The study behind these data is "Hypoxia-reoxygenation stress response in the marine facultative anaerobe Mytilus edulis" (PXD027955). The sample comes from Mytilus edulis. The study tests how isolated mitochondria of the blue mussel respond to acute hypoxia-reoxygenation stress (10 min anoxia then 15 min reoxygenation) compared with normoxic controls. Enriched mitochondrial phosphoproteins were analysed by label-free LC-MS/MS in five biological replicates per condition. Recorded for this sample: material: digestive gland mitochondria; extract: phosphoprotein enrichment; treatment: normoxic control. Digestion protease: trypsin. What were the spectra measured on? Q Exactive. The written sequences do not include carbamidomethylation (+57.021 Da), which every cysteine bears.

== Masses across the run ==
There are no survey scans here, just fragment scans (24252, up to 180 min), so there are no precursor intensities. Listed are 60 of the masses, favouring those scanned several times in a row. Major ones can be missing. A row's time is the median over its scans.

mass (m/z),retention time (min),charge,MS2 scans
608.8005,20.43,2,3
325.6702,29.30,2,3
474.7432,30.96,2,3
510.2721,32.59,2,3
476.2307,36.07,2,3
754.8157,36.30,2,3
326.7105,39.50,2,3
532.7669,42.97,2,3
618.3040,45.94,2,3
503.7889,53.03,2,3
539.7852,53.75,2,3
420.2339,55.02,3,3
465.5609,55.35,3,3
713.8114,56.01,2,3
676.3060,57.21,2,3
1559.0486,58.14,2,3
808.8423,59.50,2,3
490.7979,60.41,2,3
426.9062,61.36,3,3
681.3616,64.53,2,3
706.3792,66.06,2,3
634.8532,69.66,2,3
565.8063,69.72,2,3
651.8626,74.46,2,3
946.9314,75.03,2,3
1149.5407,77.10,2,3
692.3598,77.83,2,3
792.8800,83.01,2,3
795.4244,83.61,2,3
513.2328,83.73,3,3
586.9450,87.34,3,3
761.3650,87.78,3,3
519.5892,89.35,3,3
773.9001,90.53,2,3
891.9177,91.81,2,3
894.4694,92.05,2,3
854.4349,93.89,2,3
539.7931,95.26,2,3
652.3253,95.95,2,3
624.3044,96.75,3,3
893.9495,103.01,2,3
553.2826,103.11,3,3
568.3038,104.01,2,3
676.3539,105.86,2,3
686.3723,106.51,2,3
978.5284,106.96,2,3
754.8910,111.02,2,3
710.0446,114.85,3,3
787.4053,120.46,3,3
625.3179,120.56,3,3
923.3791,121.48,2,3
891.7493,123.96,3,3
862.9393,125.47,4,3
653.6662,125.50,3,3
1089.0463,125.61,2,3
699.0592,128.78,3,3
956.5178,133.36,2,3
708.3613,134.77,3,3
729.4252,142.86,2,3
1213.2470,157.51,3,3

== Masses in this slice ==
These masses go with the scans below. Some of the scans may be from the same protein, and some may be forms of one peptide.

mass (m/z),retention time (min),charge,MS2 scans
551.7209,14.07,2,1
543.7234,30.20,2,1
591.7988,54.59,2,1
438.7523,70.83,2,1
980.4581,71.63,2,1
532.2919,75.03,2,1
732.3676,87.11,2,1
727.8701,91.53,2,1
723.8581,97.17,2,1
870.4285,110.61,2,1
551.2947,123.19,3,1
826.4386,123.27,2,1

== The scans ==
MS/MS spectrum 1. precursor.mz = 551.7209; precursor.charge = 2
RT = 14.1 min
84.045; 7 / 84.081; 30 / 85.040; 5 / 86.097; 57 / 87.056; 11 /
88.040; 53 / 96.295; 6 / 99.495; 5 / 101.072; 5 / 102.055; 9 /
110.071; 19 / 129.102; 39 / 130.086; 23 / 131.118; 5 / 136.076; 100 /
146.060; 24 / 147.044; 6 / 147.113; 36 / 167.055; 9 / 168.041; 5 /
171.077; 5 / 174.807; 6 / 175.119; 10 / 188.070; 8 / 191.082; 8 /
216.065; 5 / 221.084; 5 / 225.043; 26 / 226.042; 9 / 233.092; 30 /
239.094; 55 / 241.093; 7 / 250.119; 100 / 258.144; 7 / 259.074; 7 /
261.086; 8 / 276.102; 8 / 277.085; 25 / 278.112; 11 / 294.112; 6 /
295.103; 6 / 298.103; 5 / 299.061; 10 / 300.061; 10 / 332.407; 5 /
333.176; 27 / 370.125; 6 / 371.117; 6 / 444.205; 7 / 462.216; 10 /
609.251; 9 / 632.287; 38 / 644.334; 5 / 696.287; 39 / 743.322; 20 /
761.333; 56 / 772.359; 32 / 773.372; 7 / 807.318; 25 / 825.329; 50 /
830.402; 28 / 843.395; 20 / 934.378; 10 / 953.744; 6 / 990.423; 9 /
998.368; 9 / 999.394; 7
Peptide matches:
1. NYESM(ox)EGEK | confident, 99%
Protein: ERLIN (MEDL_40611, A0A8S3T2U0)
Matched peaks:
ion	m/z
y1 +K	147.113
y3 +GE	333.176
y4 +E	462.216
y5 +M(ox)	609.251
y6 +S	696.287
y7 +E	825.329
b2 +NY	278.112
y1-H2O	129.102
y1-NH3	130.086
y2-H2O	258.144
y4-H2O	444.205
y6-CH4SO	632.287
y7-CH4SO	761.333
y7-H2O	807.318
b2-NH3	261.086
a1	87.056
a2	250.119
immonium E-H2O	84.045
immonium K-NH3	84.081
immonium E	102.055
immonium Y	136.076

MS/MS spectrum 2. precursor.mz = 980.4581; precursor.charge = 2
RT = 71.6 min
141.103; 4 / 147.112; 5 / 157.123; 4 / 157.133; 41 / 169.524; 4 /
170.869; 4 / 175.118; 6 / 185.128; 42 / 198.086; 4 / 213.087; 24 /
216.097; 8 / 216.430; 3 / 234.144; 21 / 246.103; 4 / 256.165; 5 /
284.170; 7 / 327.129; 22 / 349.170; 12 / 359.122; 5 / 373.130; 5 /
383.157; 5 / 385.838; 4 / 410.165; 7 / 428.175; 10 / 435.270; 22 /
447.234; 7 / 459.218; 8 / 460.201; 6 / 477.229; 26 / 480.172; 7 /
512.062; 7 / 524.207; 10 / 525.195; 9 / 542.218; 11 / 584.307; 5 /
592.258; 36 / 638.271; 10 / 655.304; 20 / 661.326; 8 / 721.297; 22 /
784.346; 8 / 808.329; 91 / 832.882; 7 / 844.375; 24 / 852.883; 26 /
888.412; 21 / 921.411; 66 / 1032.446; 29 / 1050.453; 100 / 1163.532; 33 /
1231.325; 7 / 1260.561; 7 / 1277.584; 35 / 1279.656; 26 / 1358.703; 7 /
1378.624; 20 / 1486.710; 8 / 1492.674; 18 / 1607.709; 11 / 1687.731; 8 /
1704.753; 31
Peptide matches:
1. AIAPDNTNIEISEDQDSK | confident, 99%
Protein: Ig-like domain-containing protein (MEDL_45308, A0A8S3TS56)
Matched peaks:
ion	m/z
y1 +K	147.112
y2 +S	234.144
y3 +D	349.170
y4 +Q	477.229
y5 +D	592.258
y6 +E	721.297
y7 +S	808.329
y8 +I	921.411
y9 +E	1050.453
y10 +I	1163.532
y11 +N	1277.584
y12 +T	1378.624
y13 +N	1492.674
y14 +D	1607.709
y15 +P	1704.753
y15(2+)	852.883
b2 +AI	185.128
b3 +A	256.165
y4-H2O	459.218
y4-NH3	460.201
y9-H2O	1032.446
y11-NH3	1260.561
y15-NH3	1687.731
y15-NH3(2+)	844.375
a2	157.133
int. NT-H2O	198.086
int. PD	213.087
int. NT	216.097
int. PDN	327.129
int. PDNT	428.175
int. PDNTN	542.218
int. PDNTNI	655.304

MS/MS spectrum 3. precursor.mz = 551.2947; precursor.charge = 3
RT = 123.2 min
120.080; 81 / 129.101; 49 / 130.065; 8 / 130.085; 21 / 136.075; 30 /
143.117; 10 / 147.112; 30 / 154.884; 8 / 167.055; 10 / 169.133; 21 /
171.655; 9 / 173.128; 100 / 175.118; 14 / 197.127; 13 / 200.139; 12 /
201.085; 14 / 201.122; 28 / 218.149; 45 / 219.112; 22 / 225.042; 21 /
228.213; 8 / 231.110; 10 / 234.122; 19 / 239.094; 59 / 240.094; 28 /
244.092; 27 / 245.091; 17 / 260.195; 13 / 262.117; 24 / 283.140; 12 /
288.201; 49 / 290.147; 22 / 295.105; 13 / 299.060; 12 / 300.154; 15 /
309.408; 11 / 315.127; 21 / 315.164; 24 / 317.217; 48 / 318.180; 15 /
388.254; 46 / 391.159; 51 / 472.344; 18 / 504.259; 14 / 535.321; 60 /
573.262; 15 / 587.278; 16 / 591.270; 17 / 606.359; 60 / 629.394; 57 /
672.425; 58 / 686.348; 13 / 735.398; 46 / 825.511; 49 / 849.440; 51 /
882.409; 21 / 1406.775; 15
Peptide matches:
1. TVNFELVNEAFAVAK | confident, 99%
Protein: GPR139 (MEDL_64786, A0A8S3VDY2)
Matched peaks:
ion	m/z
y1 +K	147.112
y2 +A	218.149
y3 +V	317.217
y4 +A	388.254
y5 +F	535.321
y6 +A	606.359
y7 +E	735.398
y8 +N	849.440
b2 +TV	201.122
b3 +N	315.164
b5 +FE	591.270
y1-H2O	129.101
y1-NH3	130.085
y2-H2O	200.139
b5-H2O	573.262
b6-H2O	686.348
a2	173.128
int. EA	201.085
int. AF	219.112
int. NF-CO	234.122
int. NE	244.092
int. NF	262.117
int. AFA	290.147
int. NEA	315.127
int. FAV	318.180
int. NFE	391.159
immonium F	120.080

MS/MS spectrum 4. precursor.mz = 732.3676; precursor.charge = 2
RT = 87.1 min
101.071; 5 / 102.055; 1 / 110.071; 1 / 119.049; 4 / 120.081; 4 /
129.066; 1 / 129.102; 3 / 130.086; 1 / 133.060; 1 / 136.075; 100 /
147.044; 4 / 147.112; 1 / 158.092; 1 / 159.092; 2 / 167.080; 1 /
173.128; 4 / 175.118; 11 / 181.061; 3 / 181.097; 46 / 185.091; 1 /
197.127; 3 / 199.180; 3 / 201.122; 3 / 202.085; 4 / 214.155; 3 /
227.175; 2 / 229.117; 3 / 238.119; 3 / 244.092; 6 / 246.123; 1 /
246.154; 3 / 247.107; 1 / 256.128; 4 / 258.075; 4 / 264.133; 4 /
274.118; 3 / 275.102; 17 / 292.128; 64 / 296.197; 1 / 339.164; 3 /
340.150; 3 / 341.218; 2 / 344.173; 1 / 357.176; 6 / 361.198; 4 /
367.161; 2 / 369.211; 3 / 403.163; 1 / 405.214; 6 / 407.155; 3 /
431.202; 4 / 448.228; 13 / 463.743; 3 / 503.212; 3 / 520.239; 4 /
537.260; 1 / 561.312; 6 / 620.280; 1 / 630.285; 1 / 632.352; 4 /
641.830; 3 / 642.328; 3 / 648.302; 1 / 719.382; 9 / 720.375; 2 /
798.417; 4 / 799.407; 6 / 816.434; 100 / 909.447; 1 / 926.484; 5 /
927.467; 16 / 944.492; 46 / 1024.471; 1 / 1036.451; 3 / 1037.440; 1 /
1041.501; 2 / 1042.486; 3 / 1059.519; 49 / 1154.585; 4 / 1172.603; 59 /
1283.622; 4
Peptide matches:
1. YQIDQPSAISWR | confident, 99%
Protein: Ig-like domain-containing protein (MEDL_45308, A0A8S3TS56)
Matched peaks:
ion	m/z
y1 +R	175.118
y2 +W	361.198
y3 +S	448.228
y4 +I	561.312
y5 +A	632.352
y6 +S	719.382
y7 +P	816.434
y8 +Q	944.492
y9 +D	1059.519
y10 +I	1172.603
b2 +YQ	292.128
b3 +I	405.214
b4 +D	520.239
b5 +Q	648.302
y1-NH3	158.092
y2-NH3	344.173
y3-NH3	431.202
y7-H2O	798.417
y7-NH3	799.407
y8-H2O	926.484
y8-NH3	927.467
y8-H2O(2+)	463.743
y9-H2O	1041.501
y9-NH3	1042.486
y10-H2O	1154.585
y11-H2O(2+)	641.830
y11-NH3(2+)	642.328
b2-H2O	274.118
b2-NH3	275.102
b4-NH3	503.212
b5-H2O	630.285
a2	264.133
int. PS-H2O	167.080
int. IS-CO	173.128
int. PS	185.091
int. IS	201.122
int. ID	229.117
int. PSA-H2O	238.119
int. DQ	244.092
int. PSA	256.128
int. QID	357.176
int. PSAI	369.211
immonium Q	101.071
immonium Y	136.075
immonium W	159.092

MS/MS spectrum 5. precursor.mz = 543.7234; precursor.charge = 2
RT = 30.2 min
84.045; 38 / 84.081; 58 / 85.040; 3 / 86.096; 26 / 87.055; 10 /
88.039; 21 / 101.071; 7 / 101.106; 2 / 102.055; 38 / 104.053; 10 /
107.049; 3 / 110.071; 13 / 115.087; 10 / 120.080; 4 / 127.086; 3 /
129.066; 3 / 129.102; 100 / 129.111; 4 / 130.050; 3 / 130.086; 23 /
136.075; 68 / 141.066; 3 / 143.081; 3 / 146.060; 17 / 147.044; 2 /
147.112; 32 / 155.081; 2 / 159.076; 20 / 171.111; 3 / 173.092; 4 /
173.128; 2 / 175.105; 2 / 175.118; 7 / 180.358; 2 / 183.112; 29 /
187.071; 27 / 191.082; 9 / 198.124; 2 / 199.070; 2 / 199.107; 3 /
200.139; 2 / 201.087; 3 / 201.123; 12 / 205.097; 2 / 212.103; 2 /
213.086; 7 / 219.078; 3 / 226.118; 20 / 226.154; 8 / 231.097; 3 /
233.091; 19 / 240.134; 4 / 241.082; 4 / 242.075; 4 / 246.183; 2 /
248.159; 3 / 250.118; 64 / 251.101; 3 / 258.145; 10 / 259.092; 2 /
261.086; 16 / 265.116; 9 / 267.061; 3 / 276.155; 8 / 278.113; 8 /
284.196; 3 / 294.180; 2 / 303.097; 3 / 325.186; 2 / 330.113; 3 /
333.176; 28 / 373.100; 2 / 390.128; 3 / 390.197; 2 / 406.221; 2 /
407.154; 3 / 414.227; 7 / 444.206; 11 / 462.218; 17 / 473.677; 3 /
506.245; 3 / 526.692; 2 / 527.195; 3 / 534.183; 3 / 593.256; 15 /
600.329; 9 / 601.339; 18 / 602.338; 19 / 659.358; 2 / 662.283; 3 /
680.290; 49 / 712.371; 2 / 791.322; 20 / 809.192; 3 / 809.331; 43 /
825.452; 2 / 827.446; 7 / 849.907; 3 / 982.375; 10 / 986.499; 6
Relative to scan 1, the neutral mass is about 16.00 Da lighter. Recurring here: that scan's b2, y1, y3 and y4. Moved by the same mass: that scan's y5 to 593.256, y6 to 680.290, y7 to 809.331.
Peptide matches:
1. NYESMEGEK | confident, 99%
Protein: ERLIN (MEDL_40611, A0A8S3T2U0)
Matched peaks:
ion	m/z
y1 +K	147.112
y2 +E	276.155
y3 +G	333.176
y4 +E	462.218
y5 +M	593.256
y6 +S	680.290
y7 +E	809.331
b2 +NY	278.113
b3 +E	407.154
y1-H2O	129.102
y1-NH3	130.086
y2-H2O	258.145
y4-H2O	444.206
y6-H2O	662.283
y7-H2O	791.322
b2-NH3	261.086
b3-NH3	390.128
a1	87.055
a2	250.118
immonium E-H2O	84.045
immonium K-NH3	84.081
immonium K	101.106
immonium E	102.055
immonium M	104.053
immonium Y	136.075

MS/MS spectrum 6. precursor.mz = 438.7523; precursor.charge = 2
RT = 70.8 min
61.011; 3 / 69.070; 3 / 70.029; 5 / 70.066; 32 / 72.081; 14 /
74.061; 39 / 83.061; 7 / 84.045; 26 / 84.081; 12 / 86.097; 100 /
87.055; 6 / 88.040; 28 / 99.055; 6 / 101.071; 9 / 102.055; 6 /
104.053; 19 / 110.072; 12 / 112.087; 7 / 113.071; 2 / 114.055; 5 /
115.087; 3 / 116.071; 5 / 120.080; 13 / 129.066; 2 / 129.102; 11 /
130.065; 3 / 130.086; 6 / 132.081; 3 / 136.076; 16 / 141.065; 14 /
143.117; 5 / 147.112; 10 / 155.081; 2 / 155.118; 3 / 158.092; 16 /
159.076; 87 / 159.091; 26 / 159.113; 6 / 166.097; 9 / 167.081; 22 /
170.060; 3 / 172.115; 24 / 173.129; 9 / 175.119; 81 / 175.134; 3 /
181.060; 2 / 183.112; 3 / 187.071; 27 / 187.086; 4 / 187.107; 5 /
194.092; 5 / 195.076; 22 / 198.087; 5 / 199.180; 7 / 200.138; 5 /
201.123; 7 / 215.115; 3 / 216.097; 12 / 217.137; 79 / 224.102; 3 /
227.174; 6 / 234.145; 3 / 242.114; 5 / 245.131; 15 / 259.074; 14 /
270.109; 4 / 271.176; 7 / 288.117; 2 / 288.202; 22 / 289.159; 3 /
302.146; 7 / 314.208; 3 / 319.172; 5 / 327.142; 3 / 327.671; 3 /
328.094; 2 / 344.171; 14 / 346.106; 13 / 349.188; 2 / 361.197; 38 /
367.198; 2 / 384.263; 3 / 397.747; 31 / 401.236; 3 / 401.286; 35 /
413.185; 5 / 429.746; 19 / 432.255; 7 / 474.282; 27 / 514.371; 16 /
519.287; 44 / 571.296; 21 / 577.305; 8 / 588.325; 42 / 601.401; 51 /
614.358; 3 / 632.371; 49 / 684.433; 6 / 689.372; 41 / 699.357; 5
Peptide matches:
1. MIISLSGR | probable, 85%
2. QM(ox)SLLLR | unlikely, 10%
Protein: Ig-like domain-containing protein (MEDL_45308, A0A8S3TS56)
Matched peaks (best match):
ion	m/z
y1 +R	175.119
y3 +SG	319.172
y4 +L	432.255
y5 +S	519.287
y6 +I	632.371
b2 +MI	245.131
y1-NH3	158.092
y2-NH3	215.115
y3-NH3	302.146
y6-H2O	614.358
a2	217.137
p-H2O(2+)	429.746
int. IIS	314.208
int. ISLS	401.236
immonium L/I	86.097
immonium M	104.053
immonium R-NH3	112.087

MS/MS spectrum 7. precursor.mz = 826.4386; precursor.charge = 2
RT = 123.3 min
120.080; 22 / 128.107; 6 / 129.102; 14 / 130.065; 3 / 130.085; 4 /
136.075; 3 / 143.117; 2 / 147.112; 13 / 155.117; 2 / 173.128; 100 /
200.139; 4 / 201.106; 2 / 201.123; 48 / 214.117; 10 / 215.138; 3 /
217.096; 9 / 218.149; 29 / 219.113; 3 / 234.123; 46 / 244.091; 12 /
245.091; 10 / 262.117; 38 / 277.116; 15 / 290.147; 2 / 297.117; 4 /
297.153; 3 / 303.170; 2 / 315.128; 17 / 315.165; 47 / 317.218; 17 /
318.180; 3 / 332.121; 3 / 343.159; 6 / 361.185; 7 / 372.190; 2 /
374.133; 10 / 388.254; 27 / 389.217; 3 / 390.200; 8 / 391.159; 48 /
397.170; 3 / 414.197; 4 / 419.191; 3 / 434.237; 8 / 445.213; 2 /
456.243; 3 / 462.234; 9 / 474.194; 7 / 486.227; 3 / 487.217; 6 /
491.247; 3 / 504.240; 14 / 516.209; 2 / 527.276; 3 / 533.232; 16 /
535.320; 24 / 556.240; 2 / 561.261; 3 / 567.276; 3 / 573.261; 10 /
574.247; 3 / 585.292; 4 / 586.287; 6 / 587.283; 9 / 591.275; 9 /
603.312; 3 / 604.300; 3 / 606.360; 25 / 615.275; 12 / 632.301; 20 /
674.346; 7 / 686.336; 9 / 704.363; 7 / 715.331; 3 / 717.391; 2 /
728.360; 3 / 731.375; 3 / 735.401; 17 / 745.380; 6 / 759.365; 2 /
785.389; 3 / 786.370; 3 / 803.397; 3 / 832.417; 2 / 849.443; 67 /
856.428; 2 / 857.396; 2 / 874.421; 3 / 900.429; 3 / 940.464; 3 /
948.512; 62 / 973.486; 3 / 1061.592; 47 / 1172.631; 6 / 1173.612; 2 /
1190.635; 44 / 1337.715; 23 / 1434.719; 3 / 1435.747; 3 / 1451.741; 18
The same neutral mass as scan 3, in a different charge state and at about the same time. Recurring here: that scan's y1, y2, y3, y4, y5, y6, y7 and y8.
Peptide matches:
1. TVNFELVNEAFAVAK | confident, 99%
Protein: GPR139 (MEDL_64786, A0A8S3VDY2)
Matched peaks:
ion	m/z
y1 +K	147.112
y2 +A	218.149
y3 +V	317.218
y4 +A	388.254
y5 +F	535.320
y6 +A	606.360
y7 +E	735.401
y8 +N	849.443
y9 +V	948.512
y10 +L	1061.592
y11 +E	1190.635
y12 +F	1337.715
y13 +N	1451.741
b2 +TV	201.123
b3 +N	315.165
b4 +F	462.234
b5 +E	591.275
b6 +L	704.363
b13	1434.719
y1-H2O	129.102
y1-NH3	130.085
y2-H2O	200.139
y7-H2O	717.391
y8-NH3	832.417
y11-H2O	1172.631
y11-NH3	1173.612
b3-H2O	297.153
b5-H2O	573.261
b5-NH3	574.247
a2	173.128
a4	434.237
int. VN	214.117
int. AF	219.113
int. NF-CO	234.123
int. NE	244.091
int. NF	262.117
int. FE	277.116
int. AFA	290.147
int. NEA-H2O	297.117
int. NEA	315.128
int. FAV	318.180
int. VNE	343.159
int. VNF	361.185
int. FEL-H2O	372.190
int. AFAV	389.217
int. FEL	390.200
int. NFE	391.159
int. VNEA	414.197
int. EAFA	419.191
int. ELVN	456.243
int. NFEL	504.240
immonium F	120.080

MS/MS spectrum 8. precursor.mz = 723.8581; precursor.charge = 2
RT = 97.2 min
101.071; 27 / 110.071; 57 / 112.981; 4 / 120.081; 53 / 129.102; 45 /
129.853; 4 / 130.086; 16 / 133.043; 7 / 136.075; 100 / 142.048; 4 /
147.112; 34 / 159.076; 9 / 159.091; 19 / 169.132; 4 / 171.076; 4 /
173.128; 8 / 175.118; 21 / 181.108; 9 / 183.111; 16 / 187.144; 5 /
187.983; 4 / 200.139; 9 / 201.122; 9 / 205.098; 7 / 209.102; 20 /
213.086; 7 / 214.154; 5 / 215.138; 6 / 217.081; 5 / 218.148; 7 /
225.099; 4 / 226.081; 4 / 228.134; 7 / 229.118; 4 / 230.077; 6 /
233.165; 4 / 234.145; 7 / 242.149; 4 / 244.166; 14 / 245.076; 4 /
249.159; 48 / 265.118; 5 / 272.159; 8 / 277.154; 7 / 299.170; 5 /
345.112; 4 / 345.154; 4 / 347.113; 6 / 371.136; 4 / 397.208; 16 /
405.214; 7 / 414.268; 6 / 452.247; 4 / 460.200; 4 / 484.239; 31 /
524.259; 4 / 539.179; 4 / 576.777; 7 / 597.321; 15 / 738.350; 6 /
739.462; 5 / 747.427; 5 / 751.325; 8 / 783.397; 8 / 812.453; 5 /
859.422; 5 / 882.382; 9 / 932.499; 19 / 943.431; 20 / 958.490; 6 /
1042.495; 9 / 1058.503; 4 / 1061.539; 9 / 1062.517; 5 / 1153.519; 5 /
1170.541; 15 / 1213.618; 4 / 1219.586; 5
Peptide matches:
1. YIQVCWISYSK | confident, 99%
Protein: GPR139 (MEDL_64786, A0A8S3VDY2)
Matched peaks:
ion	m/z
y1 +K	147.112
y2 +S	234.145
y3 +Y	397.208
y4 +S	484.239
y5 +I	597.321
y5(2+)	299.170
y6 +W	783.397
y7 +C	943.431
y8 +V	1042.495
y9 +Q	1170.541
b2 +YI	277.154
b3 +Q	405.214
y1-H2O	129.102
y1-NH3	130.086
y9-NH3	1153.519
y9-H2O(2+)	576.777
a2	249.159
int. CWI	460.200
immonium Q	101.071
immonium C(cam)	133.043
immonium Y	136.075
immonium W	159.091

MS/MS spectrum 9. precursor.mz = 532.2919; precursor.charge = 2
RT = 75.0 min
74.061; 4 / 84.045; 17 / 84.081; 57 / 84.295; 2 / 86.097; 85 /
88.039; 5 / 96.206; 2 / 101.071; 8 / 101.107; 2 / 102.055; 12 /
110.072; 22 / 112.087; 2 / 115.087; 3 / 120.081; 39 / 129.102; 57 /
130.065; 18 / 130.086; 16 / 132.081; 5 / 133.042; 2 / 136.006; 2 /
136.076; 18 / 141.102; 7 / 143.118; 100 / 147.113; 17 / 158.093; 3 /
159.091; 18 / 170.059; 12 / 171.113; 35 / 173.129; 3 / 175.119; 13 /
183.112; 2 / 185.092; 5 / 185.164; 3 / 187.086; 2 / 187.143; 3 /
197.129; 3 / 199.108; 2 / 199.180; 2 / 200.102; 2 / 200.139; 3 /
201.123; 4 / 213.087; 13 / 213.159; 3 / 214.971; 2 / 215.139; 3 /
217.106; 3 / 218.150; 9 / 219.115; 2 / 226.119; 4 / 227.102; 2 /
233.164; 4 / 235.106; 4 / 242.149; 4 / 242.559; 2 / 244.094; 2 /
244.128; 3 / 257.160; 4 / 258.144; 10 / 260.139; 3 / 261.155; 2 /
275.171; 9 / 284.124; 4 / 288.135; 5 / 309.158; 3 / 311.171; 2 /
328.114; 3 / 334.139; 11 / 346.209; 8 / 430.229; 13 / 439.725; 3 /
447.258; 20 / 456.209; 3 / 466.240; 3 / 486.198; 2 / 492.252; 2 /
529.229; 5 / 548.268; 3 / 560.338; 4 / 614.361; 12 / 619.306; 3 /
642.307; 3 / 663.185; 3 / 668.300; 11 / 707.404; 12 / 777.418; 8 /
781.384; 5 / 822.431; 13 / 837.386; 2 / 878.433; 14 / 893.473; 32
Peptide matches:
1. AVADFITAQK | confident, 99%
Protein: CPA2 (MEDL_13575, A0A8S3QQH6)
Matched peaks:
ion	m/z
y1 +K	147.113
y2 +Q	275.171
y3 +A	346.209
y4 +T	447.258
y5 +I	560.338
y6 +F	707.404
y7 +D	822.431
y8 +A	893.473
b2 +AV	171.113
b3 +A	242.149
y1-H2O	129.102
y1-NH3	130.086
y2-H2O	257.160
y2-NH3	258.144
y4-NH3	430.229
a2	143.118
int. IT-CO	187.143
int. IT-H2O	197.129
int. AQ	200.102
int. IT	215.139
int. ADF	334.139
immonium T	74.061
immonium Q-NH3	84.045
immonium K-NH3	84.081
immonium L/I	86.097
immonium D	88.039
immonium Q	101.071
immonium K	101.107
immonium F	120.081

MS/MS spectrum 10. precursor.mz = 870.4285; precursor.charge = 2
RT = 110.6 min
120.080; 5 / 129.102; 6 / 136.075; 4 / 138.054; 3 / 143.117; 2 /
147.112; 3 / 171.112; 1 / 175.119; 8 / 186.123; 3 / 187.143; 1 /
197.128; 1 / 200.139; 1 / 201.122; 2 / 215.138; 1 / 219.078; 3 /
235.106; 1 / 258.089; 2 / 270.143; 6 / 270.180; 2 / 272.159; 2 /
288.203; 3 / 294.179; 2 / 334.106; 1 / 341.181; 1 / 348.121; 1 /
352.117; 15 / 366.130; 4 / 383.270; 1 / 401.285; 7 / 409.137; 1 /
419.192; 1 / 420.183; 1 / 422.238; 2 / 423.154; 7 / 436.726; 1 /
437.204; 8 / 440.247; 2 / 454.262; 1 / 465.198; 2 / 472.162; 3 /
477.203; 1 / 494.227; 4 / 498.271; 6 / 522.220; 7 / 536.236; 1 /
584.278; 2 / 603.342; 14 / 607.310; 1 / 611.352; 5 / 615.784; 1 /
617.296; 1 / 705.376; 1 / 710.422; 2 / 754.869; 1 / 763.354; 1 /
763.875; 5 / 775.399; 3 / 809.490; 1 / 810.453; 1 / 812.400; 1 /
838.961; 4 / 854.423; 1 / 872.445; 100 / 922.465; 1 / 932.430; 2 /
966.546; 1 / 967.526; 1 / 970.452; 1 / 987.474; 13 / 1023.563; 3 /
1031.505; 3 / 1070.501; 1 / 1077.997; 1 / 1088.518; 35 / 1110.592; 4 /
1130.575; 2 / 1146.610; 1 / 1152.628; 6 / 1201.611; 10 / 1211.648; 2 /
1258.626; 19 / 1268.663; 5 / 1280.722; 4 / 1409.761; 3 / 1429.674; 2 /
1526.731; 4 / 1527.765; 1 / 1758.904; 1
Peptide matches:
1. N(deam)VPCGTSGGVIIFFDR | possible, 60%
2. NVPCGTSGGVIIFFDR as its M+1 isotope | unlikely, 25%
Protein: ERLIN (MEDL_40611, A0A8S3T2U0)
Matched peaks (best match):
ion	m/z
y1 +R	175.119
y4 +FFD	584.278
y6 +II	810.453
y8 +GV	966.546
y9 +G	1023.563
y10 +S	1110.592
y11 +T	1211.648
y12 +G	1268.663
y3-NH3	420.183
y14-NH3(2+)	754.869
immonium F	120.080

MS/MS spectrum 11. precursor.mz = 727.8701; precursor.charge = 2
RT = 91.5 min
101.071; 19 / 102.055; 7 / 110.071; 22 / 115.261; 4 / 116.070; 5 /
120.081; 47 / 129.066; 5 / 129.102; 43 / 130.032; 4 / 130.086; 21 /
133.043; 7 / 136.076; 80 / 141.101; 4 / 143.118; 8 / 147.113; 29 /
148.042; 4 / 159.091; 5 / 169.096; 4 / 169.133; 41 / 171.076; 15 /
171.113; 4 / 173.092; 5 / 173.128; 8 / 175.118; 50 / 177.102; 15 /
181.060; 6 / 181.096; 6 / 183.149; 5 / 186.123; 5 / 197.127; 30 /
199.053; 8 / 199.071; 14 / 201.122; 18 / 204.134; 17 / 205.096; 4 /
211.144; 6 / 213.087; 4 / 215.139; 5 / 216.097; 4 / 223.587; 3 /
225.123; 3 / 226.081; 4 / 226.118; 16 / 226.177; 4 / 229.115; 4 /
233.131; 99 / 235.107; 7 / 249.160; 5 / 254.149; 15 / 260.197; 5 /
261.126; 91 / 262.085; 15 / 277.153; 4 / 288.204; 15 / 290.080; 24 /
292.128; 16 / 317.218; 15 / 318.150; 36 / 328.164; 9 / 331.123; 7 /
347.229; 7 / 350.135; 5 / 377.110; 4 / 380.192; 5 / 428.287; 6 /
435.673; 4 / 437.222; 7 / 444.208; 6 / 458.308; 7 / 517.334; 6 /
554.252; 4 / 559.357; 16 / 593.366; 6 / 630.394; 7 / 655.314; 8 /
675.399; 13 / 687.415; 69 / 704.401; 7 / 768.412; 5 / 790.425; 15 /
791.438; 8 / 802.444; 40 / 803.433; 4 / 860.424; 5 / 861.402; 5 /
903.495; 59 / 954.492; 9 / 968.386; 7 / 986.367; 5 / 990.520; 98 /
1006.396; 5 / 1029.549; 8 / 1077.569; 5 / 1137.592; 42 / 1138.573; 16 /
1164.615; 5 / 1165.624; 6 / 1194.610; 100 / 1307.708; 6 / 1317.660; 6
Peptide matches:
1. M(ox)LGFSTDGATAVLR | confident, 99%
Protein: DMBT1 (MEDL_49993, A0A8S3U250)
Matched peaks:
ion	m/z
y1 +R	175.118
y2 +L	288.204
y4 +AV	458.308
y5 +T	559.357
y6 +A	630.394
y7 +G	687.415
y8 +D	802.444
y9 +T	903.495
y10 +S	990.520
y11 +F	1137.592
y12 +G	1194.610
y13 +L	1307.708
b2 +M(ox)L	261.126
b3 +G	318.150
b2-CH4SO	197.127
b3-CH4SO	254.149
a2	233.131
int. GA-CO	101.071
int. GA	129.066
int. LG-CO	143.118
int. LG	171.113
int. AT	173.092
int. GF-CO	177.102
int. GF	205.096
int. FS	235.107
int. GFS	292.128
immonium F	120.081

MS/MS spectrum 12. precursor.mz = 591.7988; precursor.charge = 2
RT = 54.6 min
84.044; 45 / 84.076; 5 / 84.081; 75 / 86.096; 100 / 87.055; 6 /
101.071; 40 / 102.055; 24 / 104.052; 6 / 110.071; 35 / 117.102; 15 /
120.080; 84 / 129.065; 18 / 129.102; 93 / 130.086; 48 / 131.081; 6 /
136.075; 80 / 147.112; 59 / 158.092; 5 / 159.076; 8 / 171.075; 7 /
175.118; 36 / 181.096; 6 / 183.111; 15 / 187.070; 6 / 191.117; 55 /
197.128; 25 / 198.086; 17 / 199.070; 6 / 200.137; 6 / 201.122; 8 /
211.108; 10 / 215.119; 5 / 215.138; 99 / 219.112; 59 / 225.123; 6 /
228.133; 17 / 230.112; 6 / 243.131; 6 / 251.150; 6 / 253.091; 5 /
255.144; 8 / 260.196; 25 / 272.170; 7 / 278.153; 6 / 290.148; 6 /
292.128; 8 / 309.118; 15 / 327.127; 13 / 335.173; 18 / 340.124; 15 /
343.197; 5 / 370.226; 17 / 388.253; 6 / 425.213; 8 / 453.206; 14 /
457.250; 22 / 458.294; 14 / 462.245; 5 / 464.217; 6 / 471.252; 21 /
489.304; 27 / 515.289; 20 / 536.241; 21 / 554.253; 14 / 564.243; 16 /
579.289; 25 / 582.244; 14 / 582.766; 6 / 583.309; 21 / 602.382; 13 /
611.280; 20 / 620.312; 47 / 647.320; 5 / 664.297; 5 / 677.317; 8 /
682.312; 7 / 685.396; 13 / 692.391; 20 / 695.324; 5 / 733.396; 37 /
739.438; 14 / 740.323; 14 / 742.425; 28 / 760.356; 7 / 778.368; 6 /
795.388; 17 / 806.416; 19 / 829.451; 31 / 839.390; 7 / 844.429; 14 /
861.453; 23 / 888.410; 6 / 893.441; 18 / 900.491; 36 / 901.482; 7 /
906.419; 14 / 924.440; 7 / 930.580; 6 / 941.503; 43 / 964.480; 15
Peptide matches:
1. TGYQLYGQPR | confident, 99%
Protein: DMBT1 (MEDL_49993, A0A8S3U250)
Matched peaks:
ion	m/z
y1 +R	175.118
y2 +P	272.170
y4 +GQ	457.250
y5 +Y	620.312
y6 +L	733.396
y7 +Q	861.453
b2 +TG	159.076
y1-NH3	158.092
y2-NH3	255.144
y7-NH3	844.429
a2	131.081
immonium Q-NH3	84.044
immonium L/I	86.096
immonium Q	101.071
immonium Y	136.075
Probably mixed in: EISDHITQLK/2 at m/z 592.32, with y1 147.112, b2 243.131, y2 260.196, y3 388.253, y4 489.304, y5 602.382, y6 739.438, b8 924.440, y8 941.503

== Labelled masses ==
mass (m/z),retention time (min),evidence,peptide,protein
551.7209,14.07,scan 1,NYESM(ox)EGEK,ERLIN (A0A8S3T2U0)
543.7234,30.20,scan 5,NYESMEGEK,ERLIN (A0A8S3T2U0)
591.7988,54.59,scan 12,TGYQLYGQPR,DMBT1 (A0A8S3U250)
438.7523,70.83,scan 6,MIISLSGR,Ig-like domain-containing protein (A0A8S3TS56)
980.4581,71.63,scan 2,AIAPDNTNIEISEDQDSK,Ig-like domain-containing protein (A0A8S3TS56)
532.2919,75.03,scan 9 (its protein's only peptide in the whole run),AVADFITAQK,CPA2 (A0A8S3QQH6) (rests on one peptide)
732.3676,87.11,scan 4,YQIDQPSAISWR,Ig-like domain-containing protein (A0A8S3TS56)
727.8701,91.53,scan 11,M(ox)LGFSTDGATAVLR,DMBT1 (A0A8S3U250)
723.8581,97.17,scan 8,YIQVCWISYSK,GPR139 (A0A8S3VDY2)
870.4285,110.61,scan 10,N(deam)VPCGTSGGVIIFFDR (uncertain),ERLIN (A0A8S3T2U0)
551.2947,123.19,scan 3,TVNFELVNEAFAVAK,GPR139 (A0A8S3VDY2)
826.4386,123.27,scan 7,TVNFELVNEAFAVAK,GPR139 (A0A8S3VDY2)

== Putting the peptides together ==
- Scans 1, 5 and 10: 2 peptides of ERLIN (MEDL_40611, A0A8S3T2U0). These scans cover residues 55-70 and 164-172 of its 311 residues.
- Scans 2, 4 and 6: 3 peptides of Ig-like domain-containing protein (MEDL_45308, A0A8S3TS56). These scans cover residues 30-37, 67-84 and 89-100 of its 365 residues.
- Scans 3, 7 and 8: 2 peptides of GPR139 (MEDL_64786, A0A8S3VDY2). These scans cover residues 138-148 and 290-304 of its 361 residues.
- Scans 11 and 12: 2 peptides of DMBT1 (MEDL_49993, A0A8S3U250). These scans cover residues 184-197 and 608-617 of its 1036 residues.